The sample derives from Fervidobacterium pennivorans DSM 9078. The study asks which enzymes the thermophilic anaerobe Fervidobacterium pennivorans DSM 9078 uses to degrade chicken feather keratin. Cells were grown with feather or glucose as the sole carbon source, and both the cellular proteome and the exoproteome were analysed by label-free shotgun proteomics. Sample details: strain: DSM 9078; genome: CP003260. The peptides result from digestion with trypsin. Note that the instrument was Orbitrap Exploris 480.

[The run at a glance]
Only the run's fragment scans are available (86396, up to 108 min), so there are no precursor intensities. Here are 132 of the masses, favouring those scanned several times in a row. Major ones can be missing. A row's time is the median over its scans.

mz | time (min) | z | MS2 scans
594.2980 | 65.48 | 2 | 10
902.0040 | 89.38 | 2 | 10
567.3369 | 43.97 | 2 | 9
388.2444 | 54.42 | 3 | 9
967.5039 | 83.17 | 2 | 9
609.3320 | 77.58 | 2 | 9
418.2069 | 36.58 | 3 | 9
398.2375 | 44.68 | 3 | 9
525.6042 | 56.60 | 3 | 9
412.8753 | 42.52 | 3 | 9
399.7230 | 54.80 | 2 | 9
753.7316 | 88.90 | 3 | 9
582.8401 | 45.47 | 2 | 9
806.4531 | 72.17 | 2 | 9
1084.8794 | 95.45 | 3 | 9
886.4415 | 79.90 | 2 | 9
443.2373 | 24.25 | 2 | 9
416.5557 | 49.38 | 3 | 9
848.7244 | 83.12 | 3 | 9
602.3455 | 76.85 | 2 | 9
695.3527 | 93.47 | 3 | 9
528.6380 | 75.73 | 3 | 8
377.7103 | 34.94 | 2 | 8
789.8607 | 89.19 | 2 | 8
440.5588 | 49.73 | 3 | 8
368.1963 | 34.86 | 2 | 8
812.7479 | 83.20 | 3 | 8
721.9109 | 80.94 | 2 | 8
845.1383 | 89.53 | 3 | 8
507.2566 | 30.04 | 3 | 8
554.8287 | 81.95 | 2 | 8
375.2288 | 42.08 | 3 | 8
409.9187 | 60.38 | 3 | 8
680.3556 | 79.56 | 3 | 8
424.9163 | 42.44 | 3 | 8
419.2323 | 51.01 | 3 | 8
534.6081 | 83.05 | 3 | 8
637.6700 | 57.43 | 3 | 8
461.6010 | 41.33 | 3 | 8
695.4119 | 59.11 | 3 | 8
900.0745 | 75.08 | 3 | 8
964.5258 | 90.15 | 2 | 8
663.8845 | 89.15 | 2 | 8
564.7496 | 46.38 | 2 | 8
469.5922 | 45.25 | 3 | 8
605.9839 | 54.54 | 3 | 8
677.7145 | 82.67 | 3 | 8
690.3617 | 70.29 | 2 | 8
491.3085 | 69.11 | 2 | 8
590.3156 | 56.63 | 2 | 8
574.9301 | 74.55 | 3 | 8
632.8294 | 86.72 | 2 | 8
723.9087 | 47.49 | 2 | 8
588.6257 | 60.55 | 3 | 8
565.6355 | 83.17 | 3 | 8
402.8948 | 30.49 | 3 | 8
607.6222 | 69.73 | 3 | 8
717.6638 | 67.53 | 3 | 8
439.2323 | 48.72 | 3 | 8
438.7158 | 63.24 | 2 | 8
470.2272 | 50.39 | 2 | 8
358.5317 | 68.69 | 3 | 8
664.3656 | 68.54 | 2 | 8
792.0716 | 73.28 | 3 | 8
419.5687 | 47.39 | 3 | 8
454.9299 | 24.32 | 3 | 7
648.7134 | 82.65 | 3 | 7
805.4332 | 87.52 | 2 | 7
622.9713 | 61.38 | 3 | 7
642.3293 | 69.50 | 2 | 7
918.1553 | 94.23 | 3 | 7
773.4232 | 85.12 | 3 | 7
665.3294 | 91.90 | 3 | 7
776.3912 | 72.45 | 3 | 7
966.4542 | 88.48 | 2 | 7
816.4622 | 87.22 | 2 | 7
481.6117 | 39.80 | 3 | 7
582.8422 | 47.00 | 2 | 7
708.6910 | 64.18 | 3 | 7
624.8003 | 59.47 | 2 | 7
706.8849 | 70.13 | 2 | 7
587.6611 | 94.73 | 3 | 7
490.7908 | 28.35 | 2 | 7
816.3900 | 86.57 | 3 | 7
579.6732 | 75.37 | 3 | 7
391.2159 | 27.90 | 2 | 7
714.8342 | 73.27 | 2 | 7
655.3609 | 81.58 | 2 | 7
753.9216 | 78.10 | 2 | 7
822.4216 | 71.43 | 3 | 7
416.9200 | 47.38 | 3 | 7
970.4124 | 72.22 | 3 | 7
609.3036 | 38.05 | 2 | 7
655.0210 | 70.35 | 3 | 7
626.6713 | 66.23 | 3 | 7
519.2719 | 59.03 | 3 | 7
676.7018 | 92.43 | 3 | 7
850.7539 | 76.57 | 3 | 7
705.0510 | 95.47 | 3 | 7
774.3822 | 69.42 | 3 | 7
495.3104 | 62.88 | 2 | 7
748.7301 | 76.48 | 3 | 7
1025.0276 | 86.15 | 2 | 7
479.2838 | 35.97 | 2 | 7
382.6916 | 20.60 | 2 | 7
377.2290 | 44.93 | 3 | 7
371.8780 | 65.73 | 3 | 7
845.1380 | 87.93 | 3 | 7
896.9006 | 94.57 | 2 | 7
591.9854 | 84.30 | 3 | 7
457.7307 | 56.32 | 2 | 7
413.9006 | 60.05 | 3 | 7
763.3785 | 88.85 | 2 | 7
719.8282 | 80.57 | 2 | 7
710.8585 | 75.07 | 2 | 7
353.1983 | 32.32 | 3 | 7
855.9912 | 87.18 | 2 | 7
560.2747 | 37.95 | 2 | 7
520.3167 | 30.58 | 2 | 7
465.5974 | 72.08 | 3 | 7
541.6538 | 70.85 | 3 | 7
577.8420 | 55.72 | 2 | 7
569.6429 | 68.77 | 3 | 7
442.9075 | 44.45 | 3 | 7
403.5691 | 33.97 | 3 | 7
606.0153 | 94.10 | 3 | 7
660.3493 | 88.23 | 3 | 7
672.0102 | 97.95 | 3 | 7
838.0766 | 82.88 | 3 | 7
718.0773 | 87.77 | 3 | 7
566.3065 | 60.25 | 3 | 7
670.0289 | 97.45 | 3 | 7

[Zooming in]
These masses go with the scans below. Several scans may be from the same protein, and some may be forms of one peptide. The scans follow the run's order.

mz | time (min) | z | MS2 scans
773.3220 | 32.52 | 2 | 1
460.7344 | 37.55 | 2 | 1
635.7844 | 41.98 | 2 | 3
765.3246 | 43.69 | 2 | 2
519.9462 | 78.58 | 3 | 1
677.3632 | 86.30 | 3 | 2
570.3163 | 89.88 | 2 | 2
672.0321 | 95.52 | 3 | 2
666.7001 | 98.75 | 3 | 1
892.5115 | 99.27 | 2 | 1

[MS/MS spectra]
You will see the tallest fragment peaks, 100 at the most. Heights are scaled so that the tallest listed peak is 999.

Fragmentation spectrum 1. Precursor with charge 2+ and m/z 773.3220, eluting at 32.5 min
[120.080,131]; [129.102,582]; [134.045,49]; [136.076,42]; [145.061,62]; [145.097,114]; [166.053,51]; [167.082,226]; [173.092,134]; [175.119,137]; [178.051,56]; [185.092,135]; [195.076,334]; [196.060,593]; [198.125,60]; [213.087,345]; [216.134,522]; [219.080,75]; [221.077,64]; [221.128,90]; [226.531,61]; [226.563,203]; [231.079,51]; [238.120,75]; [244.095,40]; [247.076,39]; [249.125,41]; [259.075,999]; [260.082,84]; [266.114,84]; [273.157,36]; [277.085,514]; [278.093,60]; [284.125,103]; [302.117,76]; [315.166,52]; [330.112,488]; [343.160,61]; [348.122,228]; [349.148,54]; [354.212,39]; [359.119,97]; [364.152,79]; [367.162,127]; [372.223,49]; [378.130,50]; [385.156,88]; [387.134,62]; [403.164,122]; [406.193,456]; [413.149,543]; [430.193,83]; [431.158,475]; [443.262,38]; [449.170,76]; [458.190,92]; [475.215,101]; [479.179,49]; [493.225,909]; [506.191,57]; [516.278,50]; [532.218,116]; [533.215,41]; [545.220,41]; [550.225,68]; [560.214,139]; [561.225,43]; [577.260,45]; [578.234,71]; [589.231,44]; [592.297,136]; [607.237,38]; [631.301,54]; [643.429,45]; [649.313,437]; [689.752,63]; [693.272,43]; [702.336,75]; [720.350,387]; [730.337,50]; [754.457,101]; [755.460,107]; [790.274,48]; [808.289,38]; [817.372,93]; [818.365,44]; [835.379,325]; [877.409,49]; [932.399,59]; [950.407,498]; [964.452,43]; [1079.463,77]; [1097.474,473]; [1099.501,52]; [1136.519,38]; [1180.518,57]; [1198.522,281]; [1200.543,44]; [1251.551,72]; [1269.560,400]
Proposed sequence: EM(ox)ATFDDAGVSKGSD (99%)
Source protein: Nicotinate-nucleotide--dimethylbenzimidazole phosphoribosyltransferase (cobT, H9UE14)
Labelled peaks: 134.05 (y1), 221.08 (y2), 406.19 (y4), 493.23 (y5), 592.30 (y6), 649.31 (y7), 720.35 (y8), 835.38 (y9), 950.41 (y10), 1097.47 (y11), 1198.52 (y12), 1269.56 (y13), 277.09 (b2), 348.12 (b3), 449.17 (b4), 475.22 (y5-H2O), 631.30 (y7-H2O), 702.34 (y8-H2O), 817.37 (y9-H2O), 932.40 (y10-H2O), 1079.46 (y11-H2O), 1180.52 (y12-H2O), 1251.55 (y13-H2O), 213.09 (b2-CH4SO), 259.08 (b2-H2O), 284.13 (b3-CH4SO), 330.11 (b3-H2O), 431.16 (b4-H2O), 808.29 (b7-H2O), 145.06 (internal GS), 145.10 (internal AT-CO), 173.09 (internal AT), 198.13 (internal SK-H2O), 216.13 (internal SK), 219.08 (internal M(ox)A), 221.13 (internal TF-CO), 244.10 (internal DAG), 249.13 (internal TF), 273.16 (internal SKG), 315.17 (internal AGVS), 343.16 (internal DAGV), 359.12 (internal DDAG), 364.15 (internal TFD), 372.22 (internal GVSK), 378.13 (internal FDD), 479.18 (internal TFDD), 120.08 (immonium F)

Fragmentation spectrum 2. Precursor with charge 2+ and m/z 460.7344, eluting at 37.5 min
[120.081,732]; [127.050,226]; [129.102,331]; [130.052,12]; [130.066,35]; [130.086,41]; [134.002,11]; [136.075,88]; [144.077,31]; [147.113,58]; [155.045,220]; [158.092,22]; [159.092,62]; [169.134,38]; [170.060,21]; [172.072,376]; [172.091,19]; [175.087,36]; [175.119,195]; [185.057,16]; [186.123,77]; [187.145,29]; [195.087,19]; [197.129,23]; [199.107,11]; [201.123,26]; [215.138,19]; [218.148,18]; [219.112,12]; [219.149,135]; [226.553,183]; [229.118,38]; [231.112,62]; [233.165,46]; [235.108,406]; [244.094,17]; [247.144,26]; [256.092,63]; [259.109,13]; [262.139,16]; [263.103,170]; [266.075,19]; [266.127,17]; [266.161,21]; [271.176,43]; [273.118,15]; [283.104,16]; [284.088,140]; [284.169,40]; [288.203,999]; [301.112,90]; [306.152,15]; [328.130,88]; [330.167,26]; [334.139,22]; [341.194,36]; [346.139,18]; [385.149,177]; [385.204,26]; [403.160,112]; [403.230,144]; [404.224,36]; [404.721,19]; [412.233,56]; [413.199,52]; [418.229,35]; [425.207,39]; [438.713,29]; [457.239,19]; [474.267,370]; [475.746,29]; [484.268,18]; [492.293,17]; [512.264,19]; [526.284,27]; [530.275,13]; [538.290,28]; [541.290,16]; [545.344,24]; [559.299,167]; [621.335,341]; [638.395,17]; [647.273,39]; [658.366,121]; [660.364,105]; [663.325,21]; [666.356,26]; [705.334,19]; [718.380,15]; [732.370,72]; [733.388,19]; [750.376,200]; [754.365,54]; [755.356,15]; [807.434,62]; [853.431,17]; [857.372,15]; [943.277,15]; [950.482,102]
Proposed sequence: DFVFAGHK (95%)
Source protein: Nicotinate-nucleotide--dimethylbenzimidazole phosphoribosyltransferase (cobT, H9UE14)
Labelled peaks: 147.11 (y1), 284.17 (y2), 341.19 (y3), 412.23 (y4), 559.30 (y5), 658.37 (y6), 263.10 (b2), 129.10 (y1-H2O), 130.09 (y1-NH3), 266.16 (y2-H2O), 235.11 (a2), 266.13 (internal AGH), 120.08 (immonium F)

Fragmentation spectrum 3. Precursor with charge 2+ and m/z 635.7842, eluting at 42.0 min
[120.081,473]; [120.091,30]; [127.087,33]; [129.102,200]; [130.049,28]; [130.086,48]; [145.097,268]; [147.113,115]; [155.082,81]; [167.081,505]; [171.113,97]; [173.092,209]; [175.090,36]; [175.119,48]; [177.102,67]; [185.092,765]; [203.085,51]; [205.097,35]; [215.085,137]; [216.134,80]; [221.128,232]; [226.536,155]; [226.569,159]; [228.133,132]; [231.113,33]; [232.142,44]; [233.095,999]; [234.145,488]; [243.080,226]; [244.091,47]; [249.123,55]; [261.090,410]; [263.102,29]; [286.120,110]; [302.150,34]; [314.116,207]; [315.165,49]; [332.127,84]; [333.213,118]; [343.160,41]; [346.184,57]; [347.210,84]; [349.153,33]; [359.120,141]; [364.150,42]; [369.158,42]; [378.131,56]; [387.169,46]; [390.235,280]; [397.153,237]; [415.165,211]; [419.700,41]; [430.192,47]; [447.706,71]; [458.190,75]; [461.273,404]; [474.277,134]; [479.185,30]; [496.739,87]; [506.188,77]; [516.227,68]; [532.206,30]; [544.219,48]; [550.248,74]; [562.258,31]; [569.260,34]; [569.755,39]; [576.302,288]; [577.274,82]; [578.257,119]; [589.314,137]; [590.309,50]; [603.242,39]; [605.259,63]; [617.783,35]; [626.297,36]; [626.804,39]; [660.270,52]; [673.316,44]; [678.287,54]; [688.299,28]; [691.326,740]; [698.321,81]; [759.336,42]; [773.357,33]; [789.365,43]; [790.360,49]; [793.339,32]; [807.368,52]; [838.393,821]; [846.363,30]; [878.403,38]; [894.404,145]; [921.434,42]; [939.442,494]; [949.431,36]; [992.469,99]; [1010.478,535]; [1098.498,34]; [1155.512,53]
Proposed sequence: EMATFDDAGVSK (99%)
Source protein: Nicotinate-nucleotide--dimethylbenzimidazole phosphoribosyltransferase (cobT, H9UE14)
Labelled peaks: 147.11 (y1), 234.15 (y2), 333.21 (y3), 390.24 (y4), 461.27 (y5), 576.30 (y6), 691.33 (y7), 838.39 (y8), 419.70 (y8^2), 939.44 (y9), 1010.48 (y10), 261.09 (b2), 332.13 (b3), 129.10 (y1-H2O), 130.09 (y1-NH3), 216.13 (y2-H2O), 673.32 (y7-H2O), 921.43 (y9-H2O), 992.47 (y10-H2O), 496.74 (y10-H2O^2), 562.26 (y11-H2O^2), 243.08 (b2-H2O), 314.12 (b3-H2O), 415.17 (b4-H2O), 233.10 (a2), 145.10 (internal AT-CO), 155.08 (internal AT-H2O), 173.09 (internal AT), 175.09 (internal MA-CO), 203.09 (internal MA), 221.13 (internal TF-CO), 228.13 (internal AGV), 231.11 (internal TF-H2O), 244.09 (internal DAG), 249.12 (internal TF), 263.10 (internal FD), 315.17 (internal AGVS), 343.16 (internal DAGV), 359.12 (internal DDAG), 364.15 (internal TFD), 378.13 (internal FDD), 120.08 (immonium F)

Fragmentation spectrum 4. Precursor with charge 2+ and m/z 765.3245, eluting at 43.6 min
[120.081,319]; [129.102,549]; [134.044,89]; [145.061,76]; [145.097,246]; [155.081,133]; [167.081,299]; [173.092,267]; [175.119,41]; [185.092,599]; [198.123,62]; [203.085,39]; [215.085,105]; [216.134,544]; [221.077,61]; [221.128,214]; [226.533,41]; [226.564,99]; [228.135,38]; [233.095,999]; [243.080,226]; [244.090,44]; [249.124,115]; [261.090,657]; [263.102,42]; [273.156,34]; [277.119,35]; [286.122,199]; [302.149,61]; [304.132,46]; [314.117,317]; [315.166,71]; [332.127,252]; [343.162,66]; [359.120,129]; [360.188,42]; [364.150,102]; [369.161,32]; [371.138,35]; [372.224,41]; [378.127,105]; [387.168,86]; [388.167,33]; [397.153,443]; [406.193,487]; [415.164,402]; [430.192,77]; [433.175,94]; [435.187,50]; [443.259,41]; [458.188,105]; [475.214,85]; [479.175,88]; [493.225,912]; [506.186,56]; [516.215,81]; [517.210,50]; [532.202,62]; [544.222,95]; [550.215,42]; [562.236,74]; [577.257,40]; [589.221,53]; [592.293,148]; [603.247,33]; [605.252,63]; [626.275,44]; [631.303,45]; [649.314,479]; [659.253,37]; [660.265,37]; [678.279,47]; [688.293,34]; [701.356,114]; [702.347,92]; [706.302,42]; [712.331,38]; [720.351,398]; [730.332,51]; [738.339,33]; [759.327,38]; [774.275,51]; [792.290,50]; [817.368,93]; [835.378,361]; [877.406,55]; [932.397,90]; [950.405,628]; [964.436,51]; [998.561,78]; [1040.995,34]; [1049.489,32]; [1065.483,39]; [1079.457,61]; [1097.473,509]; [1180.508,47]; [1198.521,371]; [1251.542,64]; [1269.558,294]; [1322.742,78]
Compared with scan 1, this peptide measures about 16.00 Da lighter. The peaks in common include scan 1's y6, y7, y8, y9, y10, y11, y12 and y13. Shifted by that mass: that scan's b2 to 261.09, b3 to 332.13, b4 to 433.18.
Proposed sequence: EMATFDDAGVSKGSD (99%)
Source protein: Nicotinate-nucleotide--dimethylbenzimidazole phosphoribosyltransferase (cobT, H9UE14)
Labelled peaks: 134.04 (y1), 221.08 (y2), 406.19 (y4), 493.23 (y5), 592.29 (y6), 649.31 (y7), 720.35 (y8), 835.38 (y9), 950.41 (y10), 1097.47 (y11), 1198.52 (y12), 1269.56 (y13), 261.09 (b2), 332.13 (b3), 433.18 (b4), 475.21 (y5-H2O), 631.30 (y7-H2O), 702.35 (y8-H2O), 817.37 (y9-H2O), 932.40 (y10-H2O), 1079.46 (y11-H2O), 1180.51 (y12-H2O), 1251.54 (y13-H2O), 626.28 (y13-H2O^2), 243.08 (b2-H2O), 314.12 (b3-H2O), 415.16 (b4-H2O), 562.24 (b5-H2O), 792.29 (b7-H2O), 233.10 (a2), 304.13 (a3), 145.06 (internal GS), 145.10 (internal AT-CO), 155.08 (internal AT-H2O), 173.09 (internal AT), 198.12 (internal SK-H2O), 203.09 (internal MA), 216.13 (internal SK), 221.13 (internal TF-CO), 228.14 (internal AGV), 249.12 (internal TF), 263.10 (internal FD), 273.16 (internal SKG), 315.17 (internal AGVS), 343.16 (internal DAGV), 359.12 (internal DDAG), 360.19 (internal SKGS), 364.15 (internal TFD), 372.22 (internal GVSK), 378.13 (internal FDD), 435.19 (internal ATFD), 479.18 (internal TFDD), 120.08 (immonium F)

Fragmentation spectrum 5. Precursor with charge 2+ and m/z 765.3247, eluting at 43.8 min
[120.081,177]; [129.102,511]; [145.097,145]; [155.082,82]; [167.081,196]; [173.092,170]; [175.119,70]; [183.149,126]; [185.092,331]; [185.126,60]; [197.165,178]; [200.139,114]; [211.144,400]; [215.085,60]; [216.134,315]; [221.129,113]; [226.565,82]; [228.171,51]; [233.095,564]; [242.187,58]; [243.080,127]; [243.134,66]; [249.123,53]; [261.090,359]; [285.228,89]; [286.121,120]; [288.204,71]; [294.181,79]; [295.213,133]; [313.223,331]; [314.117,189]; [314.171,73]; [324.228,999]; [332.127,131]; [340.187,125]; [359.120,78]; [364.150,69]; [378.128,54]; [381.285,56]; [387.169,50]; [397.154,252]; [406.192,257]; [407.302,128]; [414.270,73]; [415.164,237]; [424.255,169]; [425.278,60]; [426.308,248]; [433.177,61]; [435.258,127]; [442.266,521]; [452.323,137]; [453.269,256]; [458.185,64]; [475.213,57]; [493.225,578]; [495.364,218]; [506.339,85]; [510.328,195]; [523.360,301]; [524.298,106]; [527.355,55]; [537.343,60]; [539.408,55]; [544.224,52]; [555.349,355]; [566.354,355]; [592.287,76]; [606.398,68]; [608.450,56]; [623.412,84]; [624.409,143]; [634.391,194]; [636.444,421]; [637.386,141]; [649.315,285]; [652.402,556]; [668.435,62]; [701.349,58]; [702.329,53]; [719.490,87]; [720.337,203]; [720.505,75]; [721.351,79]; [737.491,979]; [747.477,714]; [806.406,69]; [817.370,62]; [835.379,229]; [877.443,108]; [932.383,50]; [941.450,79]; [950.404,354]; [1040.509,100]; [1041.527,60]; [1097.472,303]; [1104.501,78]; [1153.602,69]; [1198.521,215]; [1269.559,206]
Same precursor as scan 4 and at about the same time. Shared peaks include that scan's y4, y5, y7, y9, y10, y11, y12 and y13.
Proposed sequence: EMATFDDAGVSKGSD (99%)
Source protein: Nicotinate-nucleotide--dimethylbenzimidazole phosphoribosyltransferase (cobT, H9UE14)
Labelled peaks: 406.19 (y4), 493.23 (y5), 649.32 (y7), 835.38 (y9), 950.40 (y10), 1097.47 (y11), 1198.52 (y12), 1269.56 (y13), 261.09 (b2), 332.13 (b3), 433.18 (b4), 475.21 (y5-H2O), 817.37 (y9-H2O), 243.08 (b2-H2O), 314.12 (b3-H2O), 415.16 (b4-H2O), 233.10 (a2), 359.12 (internal DDAG), 364.15 (internal TFD), 378.13 (internal FDD), 120.08 (immonium F)

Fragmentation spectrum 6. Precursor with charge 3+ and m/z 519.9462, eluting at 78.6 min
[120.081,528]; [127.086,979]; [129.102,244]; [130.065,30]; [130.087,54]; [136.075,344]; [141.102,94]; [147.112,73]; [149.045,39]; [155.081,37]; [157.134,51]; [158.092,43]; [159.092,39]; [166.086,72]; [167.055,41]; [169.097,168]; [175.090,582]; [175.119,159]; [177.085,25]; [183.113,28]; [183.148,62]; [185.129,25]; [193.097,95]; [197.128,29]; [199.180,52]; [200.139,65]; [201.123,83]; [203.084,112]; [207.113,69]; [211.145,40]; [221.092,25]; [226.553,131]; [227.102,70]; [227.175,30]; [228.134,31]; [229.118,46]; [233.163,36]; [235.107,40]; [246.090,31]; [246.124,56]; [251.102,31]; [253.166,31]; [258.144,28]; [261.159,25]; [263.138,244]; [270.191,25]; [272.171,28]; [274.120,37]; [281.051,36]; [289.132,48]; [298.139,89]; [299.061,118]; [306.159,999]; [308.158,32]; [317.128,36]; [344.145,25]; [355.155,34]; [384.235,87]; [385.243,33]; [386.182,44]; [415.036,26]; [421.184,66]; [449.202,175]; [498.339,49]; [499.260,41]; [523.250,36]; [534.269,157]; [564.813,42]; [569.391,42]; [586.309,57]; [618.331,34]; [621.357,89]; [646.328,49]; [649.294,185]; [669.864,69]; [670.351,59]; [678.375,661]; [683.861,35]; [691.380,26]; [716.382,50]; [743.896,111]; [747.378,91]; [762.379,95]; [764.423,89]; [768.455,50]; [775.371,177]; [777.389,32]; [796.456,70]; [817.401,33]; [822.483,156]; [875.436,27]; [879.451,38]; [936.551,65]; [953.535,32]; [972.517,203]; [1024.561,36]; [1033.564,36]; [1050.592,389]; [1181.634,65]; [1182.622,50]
Proposed sequence: AMNLRPILDLDMR (99%)
Source protein: Nicotinate-nucleotide--dimethylbenzimidazole phosphoribosyltransferase (cobT, H9UE14)
Labelled peaks: 175.12 (y1), 306.16 (y2), 421.18 (y3), 534.27 (y4), 649.29 (y5), 762.38 (y6), 972.52 (y8), 564.81 (y9^2), 621.36 (y10^2), 678.38 (y11^2), 743.90 (y12^2), 203.08 (b2), 317.13 (b3), 586.31 (b5), 796.46 (b7), 1024.56 (b9), 158.09 (y1-NH3), 669.86 (y11-NH3^2), 618.33 (b11-NH3^2), 175.09 (a2), 289.13 (a3), 768.46 (a7), 344.15 (internal DLD), 384.24 (internal NLR)

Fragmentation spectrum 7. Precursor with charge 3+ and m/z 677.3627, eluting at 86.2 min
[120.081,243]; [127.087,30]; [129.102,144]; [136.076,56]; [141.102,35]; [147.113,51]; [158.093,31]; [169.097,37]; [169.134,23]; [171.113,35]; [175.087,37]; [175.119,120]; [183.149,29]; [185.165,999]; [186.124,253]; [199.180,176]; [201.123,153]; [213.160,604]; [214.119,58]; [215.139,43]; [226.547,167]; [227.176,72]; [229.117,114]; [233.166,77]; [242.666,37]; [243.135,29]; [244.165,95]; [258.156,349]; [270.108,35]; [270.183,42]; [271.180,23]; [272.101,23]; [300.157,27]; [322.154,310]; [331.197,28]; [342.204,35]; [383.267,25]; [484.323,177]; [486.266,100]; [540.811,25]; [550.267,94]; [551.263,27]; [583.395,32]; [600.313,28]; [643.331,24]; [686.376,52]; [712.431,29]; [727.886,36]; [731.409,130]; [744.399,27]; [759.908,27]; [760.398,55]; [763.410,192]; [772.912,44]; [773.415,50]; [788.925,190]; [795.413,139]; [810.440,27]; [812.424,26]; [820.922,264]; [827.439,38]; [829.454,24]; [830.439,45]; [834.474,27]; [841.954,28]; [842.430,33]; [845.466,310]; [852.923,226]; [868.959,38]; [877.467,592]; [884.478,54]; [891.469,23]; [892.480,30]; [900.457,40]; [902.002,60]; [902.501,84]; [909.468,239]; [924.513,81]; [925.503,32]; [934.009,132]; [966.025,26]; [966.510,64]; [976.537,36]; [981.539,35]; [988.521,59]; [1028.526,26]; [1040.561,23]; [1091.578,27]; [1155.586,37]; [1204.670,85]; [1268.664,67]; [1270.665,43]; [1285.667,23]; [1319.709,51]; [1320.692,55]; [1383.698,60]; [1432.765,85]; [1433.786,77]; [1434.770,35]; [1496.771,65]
Proposed sequence: VLLDAM(ox)NLRPILDLDM(ox)R (99%)
Source protein: Nicotinate-nucleotide--dimethylbenzimidazole phosphoribosyltransferase (cobT, H9UE14)
Labelled peaks: 175.12 (y1), 322.15 (y2), 550.27 (y4), 891.47 (y7), 988.52 (y8), 686.38 (y11^2), 795.41 (y13^2), 852.92 (y14^2), 909.47 (y15^2), 966.03 (y16^2), 213.16 (b2), 158.09 (y1-NH3), 258.16 (y2-CH4SO), 486.27 (y4-CH4SO), 924.51 (y8-CH4SO), 763.41 (y13-CH4SO^2), 820.92 (y14-CH4SO^2), 877.47 (y15-CH4SO^2), 900.46 (y15-H2O^2), 934.01 (y16-CH4SO^2), 185.17 (a2), 300.16 (internal LDA), 342.20 (internal LLD)

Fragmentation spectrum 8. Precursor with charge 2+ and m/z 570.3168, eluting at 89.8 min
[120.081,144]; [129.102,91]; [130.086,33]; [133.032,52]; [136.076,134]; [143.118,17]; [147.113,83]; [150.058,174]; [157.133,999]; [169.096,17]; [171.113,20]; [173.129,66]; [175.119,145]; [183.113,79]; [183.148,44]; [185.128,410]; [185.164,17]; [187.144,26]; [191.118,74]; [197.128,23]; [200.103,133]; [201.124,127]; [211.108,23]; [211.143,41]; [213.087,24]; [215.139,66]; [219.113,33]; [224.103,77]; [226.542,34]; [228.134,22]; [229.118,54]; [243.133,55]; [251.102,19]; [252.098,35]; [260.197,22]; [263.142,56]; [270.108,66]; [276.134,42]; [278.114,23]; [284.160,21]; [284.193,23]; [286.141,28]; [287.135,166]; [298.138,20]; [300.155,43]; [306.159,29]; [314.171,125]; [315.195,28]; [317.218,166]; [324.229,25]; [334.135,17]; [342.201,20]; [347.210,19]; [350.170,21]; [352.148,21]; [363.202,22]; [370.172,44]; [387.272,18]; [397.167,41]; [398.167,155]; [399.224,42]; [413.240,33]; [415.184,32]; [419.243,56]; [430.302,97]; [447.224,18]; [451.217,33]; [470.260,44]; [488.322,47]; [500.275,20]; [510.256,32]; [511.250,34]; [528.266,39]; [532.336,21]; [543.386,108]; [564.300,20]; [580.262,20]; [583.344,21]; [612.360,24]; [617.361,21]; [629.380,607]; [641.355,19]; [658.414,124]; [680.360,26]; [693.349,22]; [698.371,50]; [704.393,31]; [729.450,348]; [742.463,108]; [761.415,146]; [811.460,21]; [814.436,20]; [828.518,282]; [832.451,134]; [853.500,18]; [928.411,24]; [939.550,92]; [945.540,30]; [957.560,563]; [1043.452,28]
Proposed sequence: unassigned

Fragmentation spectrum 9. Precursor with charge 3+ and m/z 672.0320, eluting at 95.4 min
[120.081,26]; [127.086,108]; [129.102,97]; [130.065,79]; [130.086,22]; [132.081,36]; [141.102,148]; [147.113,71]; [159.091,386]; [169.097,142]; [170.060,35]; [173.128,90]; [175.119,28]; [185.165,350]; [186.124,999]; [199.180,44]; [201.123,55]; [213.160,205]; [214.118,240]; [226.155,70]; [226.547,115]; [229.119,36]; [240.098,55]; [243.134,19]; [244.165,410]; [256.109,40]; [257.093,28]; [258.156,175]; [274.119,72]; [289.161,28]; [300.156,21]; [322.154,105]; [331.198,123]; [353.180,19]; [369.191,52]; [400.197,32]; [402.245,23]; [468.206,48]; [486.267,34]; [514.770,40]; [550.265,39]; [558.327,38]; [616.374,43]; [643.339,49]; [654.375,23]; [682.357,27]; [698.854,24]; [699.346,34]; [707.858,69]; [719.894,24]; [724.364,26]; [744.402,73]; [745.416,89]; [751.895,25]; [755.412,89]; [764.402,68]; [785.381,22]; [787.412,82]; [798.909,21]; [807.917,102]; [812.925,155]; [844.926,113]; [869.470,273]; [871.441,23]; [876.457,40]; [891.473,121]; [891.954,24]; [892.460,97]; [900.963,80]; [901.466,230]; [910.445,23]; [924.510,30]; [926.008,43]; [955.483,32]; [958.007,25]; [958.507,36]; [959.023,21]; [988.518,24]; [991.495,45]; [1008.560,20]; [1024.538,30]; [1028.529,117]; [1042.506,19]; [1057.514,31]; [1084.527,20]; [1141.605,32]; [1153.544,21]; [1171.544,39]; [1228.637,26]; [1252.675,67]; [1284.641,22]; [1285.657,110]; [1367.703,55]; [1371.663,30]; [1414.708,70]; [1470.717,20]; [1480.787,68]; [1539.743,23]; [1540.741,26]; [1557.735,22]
Compared with scan 7, the neutral mass is about 15.99 Da lighter. Recurring here: that scan's b2, y1, y2, y4 and y8. Moved by the same mass, divided by the ion's charge: that scan's y13^2 to 787.41, y14^2 to 844.93, y15^2 to 901.47, y16^2 to 958.01.
Proposed sequence: VLLDAMNLRPILDLDM(ox)R (99%)
Source protein: Nicotinate-nucleotide--dimethylbenzimidazole phosphoribosyltransferase (cobT, H9UE14)
Labelled peaks: 175.12 (y1), 322.15 (y2), 550.27 (y4), 988.52 (y8), 751.90 (y12^2), 787.41 (y13^2), 844.93 (y14^2), 901.47 (y15^2), 958.01 (y16^2), 213.16 (b2), 258.16 (y2-CH4SO), 486.27 (y4-CH4SO), 924.51 (y8-CH4SO), 719.89 (y12-CH4SO^2), 755.41 (y13-CH4SO^2), 812.93 (y14-CH4SO^2), 869.47 (y15-CH4SO^2), 892.46 (y15-H2O^2), 926.01 (y16-CH4SO^2), 1008.56 (b9-H2O), 185.17 (a2), 958.51 (y16^2+i)
Probably mixed in: NVWSIEGSLHFWNLSPK (3+), giving 147.11 (y1), 214.12 (b2), 244.17 (y2), 331.20 (y3), 400.20 (b3), 558.33 (y5), 744.40 (y6), 891.47 (y7), 1028.53 (y8), 1414.71 (y12)

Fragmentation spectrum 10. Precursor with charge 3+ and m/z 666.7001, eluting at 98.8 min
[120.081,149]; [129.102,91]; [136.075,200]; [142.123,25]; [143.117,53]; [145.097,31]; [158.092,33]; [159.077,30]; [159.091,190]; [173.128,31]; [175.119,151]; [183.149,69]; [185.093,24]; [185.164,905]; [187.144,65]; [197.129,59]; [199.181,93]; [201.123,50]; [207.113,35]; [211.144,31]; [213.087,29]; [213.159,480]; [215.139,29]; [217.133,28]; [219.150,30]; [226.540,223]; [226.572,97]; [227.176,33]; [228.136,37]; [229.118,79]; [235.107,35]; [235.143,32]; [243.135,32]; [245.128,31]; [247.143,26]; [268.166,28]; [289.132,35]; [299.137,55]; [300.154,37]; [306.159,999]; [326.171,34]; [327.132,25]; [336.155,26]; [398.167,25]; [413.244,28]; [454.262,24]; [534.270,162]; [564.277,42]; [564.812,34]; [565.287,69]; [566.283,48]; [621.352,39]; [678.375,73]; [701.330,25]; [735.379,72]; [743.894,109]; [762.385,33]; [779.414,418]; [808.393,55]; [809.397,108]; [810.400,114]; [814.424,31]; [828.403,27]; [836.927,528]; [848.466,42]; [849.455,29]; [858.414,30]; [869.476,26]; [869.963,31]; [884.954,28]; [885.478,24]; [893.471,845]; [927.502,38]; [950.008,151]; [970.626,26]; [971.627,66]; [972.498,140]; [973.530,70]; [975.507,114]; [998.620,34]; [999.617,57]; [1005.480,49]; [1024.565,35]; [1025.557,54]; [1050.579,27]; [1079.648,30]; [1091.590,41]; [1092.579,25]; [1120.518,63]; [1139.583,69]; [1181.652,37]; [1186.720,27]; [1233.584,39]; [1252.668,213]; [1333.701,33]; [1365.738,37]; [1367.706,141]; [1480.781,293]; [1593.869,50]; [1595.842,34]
Against scan 9, this peptide measures about 16.00 Da lighter. Recurring here: that scan's b2 and y1. Moved by the same mass, divided by the ion's charge: that scan's y2 to 306.16, y4 to 534.27, y12^2 to 743.89, y13^2 to 779.41, y14^2 to 836.93.
Proposed sequence: VLLDAMNLRPILDLDMR (99%)
Source protein: Nicotinate-nucleotide--dimethylbenzimidazole phosphoribosyltransferase (cobT, H9UE14)
Labelled peaks: 175.12 (y1), 306.16 (y2), 534.27 (y4), 762.39 (y6), 564.81 (y9^2), 621.35 (y10^2), 678.38 (y11^2), 743.89 (y12^2), 779.41 (y13^2), 836.93 (y14^2), 893.47 (y15^2), 950.01 (y16^2), 213.16 (b2), 158.09 (y1-NH3), 289.13 (y2-NH3), 735.38 (y12-NH3^2), 884.95 (y15-NH3^2), 185.16 (a2), 183.15 (internal PI-CO), 199.18 (internal LL-CO), 201.12 (internal LD-CO), 211.14 (internal PI), 227.18 (internal LL), 228.14 (internal NL), 229.12 (internal LD), 300.15 (internal LDA)

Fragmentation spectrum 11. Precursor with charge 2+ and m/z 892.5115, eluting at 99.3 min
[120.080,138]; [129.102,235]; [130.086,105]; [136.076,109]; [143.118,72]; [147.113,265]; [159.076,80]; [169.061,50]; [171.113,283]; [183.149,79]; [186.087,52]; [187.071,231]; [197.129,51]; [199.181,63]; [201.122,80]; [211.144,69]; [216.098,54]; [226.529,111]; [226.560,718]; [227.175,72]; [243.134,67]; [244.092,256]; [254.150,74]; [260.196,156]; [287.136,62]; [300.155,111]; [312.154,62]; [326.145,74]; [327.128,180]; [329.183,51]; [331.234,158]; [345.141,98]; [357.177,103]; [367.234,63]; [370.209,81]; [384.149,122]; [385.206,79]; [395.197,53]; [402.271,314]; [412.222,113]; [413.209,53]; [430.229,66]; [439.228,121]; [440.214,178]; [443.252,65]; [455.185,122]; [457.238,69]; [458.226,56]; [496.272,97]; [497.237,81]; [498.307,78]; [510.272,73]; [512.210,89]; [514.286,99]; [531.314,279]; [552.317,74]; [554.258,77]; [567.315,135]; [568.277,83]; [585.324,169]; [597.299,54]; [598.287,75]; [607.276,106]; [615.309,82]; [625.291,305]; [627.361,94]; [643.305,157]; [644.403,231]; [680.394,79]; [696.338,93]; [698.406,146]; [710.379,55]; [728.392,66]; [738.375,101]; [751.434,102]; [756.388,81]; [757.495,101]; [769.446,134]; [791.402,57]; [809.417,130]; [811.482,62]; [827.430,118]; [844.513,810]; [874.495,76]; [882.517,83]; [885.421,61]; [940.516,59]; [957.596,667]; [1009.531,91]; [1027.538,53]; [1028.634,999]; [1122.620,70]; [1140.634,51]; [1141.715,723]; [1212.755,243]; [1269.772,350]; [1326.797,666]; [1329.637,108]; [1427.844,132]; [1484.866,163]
Proposed sequence: LGEGTGGALAISIIEAAIK (99%)
Source protein: Nicotinate-nucleotide--dimethylbenzimidazole phosphoribosyltransferase (cobT, H9UE14)
Labelled peaks: 147.11 (y1), 260.20 (y2), 331.23 (y3), 402.27 (y4), 531.31 (y5), 644.40 (y6), 844.51 (y8), 957.60 (y9), 1028.63 (y10), 1141.72 (y11), 1212.76 (y12), 1269.77 (y13), 1326.80 (y14), 1427.84 (y15), 1484.87 (y16), 171.11 (b2), 300.16 (b3), 357.18 (b4), 458.23 (b5), 643.31 (b8), 756.39 (b9), 827.43 (b10), 940.52 (b11), 1027.54 (b12), 1140.63 (b13), 129.10 (y1-H2O), 130.09 (y1-NH3), 514.29 (y5-NH3), 440.21 (b5-H2O), 497.24 (b6-H2O), 554.26 (b7-H2O), 625.29 (b8-H2O), 738.38 (b9-H2O), 809.42 (b10-H2O), 1009.53 (b12-H2O), 1122.62 (b13-H2O), 143.12 (a2), 329.18 (a4), 430.23 (a5), 615.31 (a8), 728.39 (a9), 159.08 (internal GT), 169.06 (internal GE-H2O), 186.09 (internal GGA), 187.07 (internal GE), 199.18 (internal II-CO), 201.12 (internal IS), 216.10 (internal GTG), 227.18 (internal II), 243.13 (internal IE), 244.09 (internal GEG), 287.14 (internal TGGA), 345.14 (internal GEGT), 385.21 (internal IEAA), 443.25 (internal SIIE)

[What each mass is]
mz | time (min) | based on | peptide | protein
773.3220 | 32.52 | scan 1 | EM(ox)ATFDDAGVSKGSD | cobT
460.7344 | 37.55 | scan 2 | DFVFAGHK | cobT
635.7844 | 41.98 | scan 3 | EMATFDDAGVSK | cobT
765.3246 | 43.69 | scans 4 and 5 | EMATFDDAGVSKGSD | cobT
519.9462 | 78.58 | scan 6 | AMNLRPILDLDMR | cobT
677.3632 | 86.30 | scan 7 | VLLDAM(ox)NLRPILDLDM(ox)R | cobT
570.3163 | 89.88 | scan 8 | unknown | -
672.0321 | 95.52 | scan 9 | VLLDAMNLRPILDLDM(ox)R | cobT
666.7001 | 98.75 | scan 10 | VLLDAMNLRPILDLDMR | cobT
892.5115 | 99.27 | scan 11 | LGEGTGGALAISIIEAAIK | cobT

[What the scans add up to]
- Scans 1, 2, 3, 4, 5, 6, 7, 9, 10 and 11: 6 peptides of Nicotinate-nucleotide--dimethylbenzimidazole phosphoribosyltransferase (cobT, H9UE14). These scans cover residues 277-284, 292-327 and 331-345 of its 347 residues.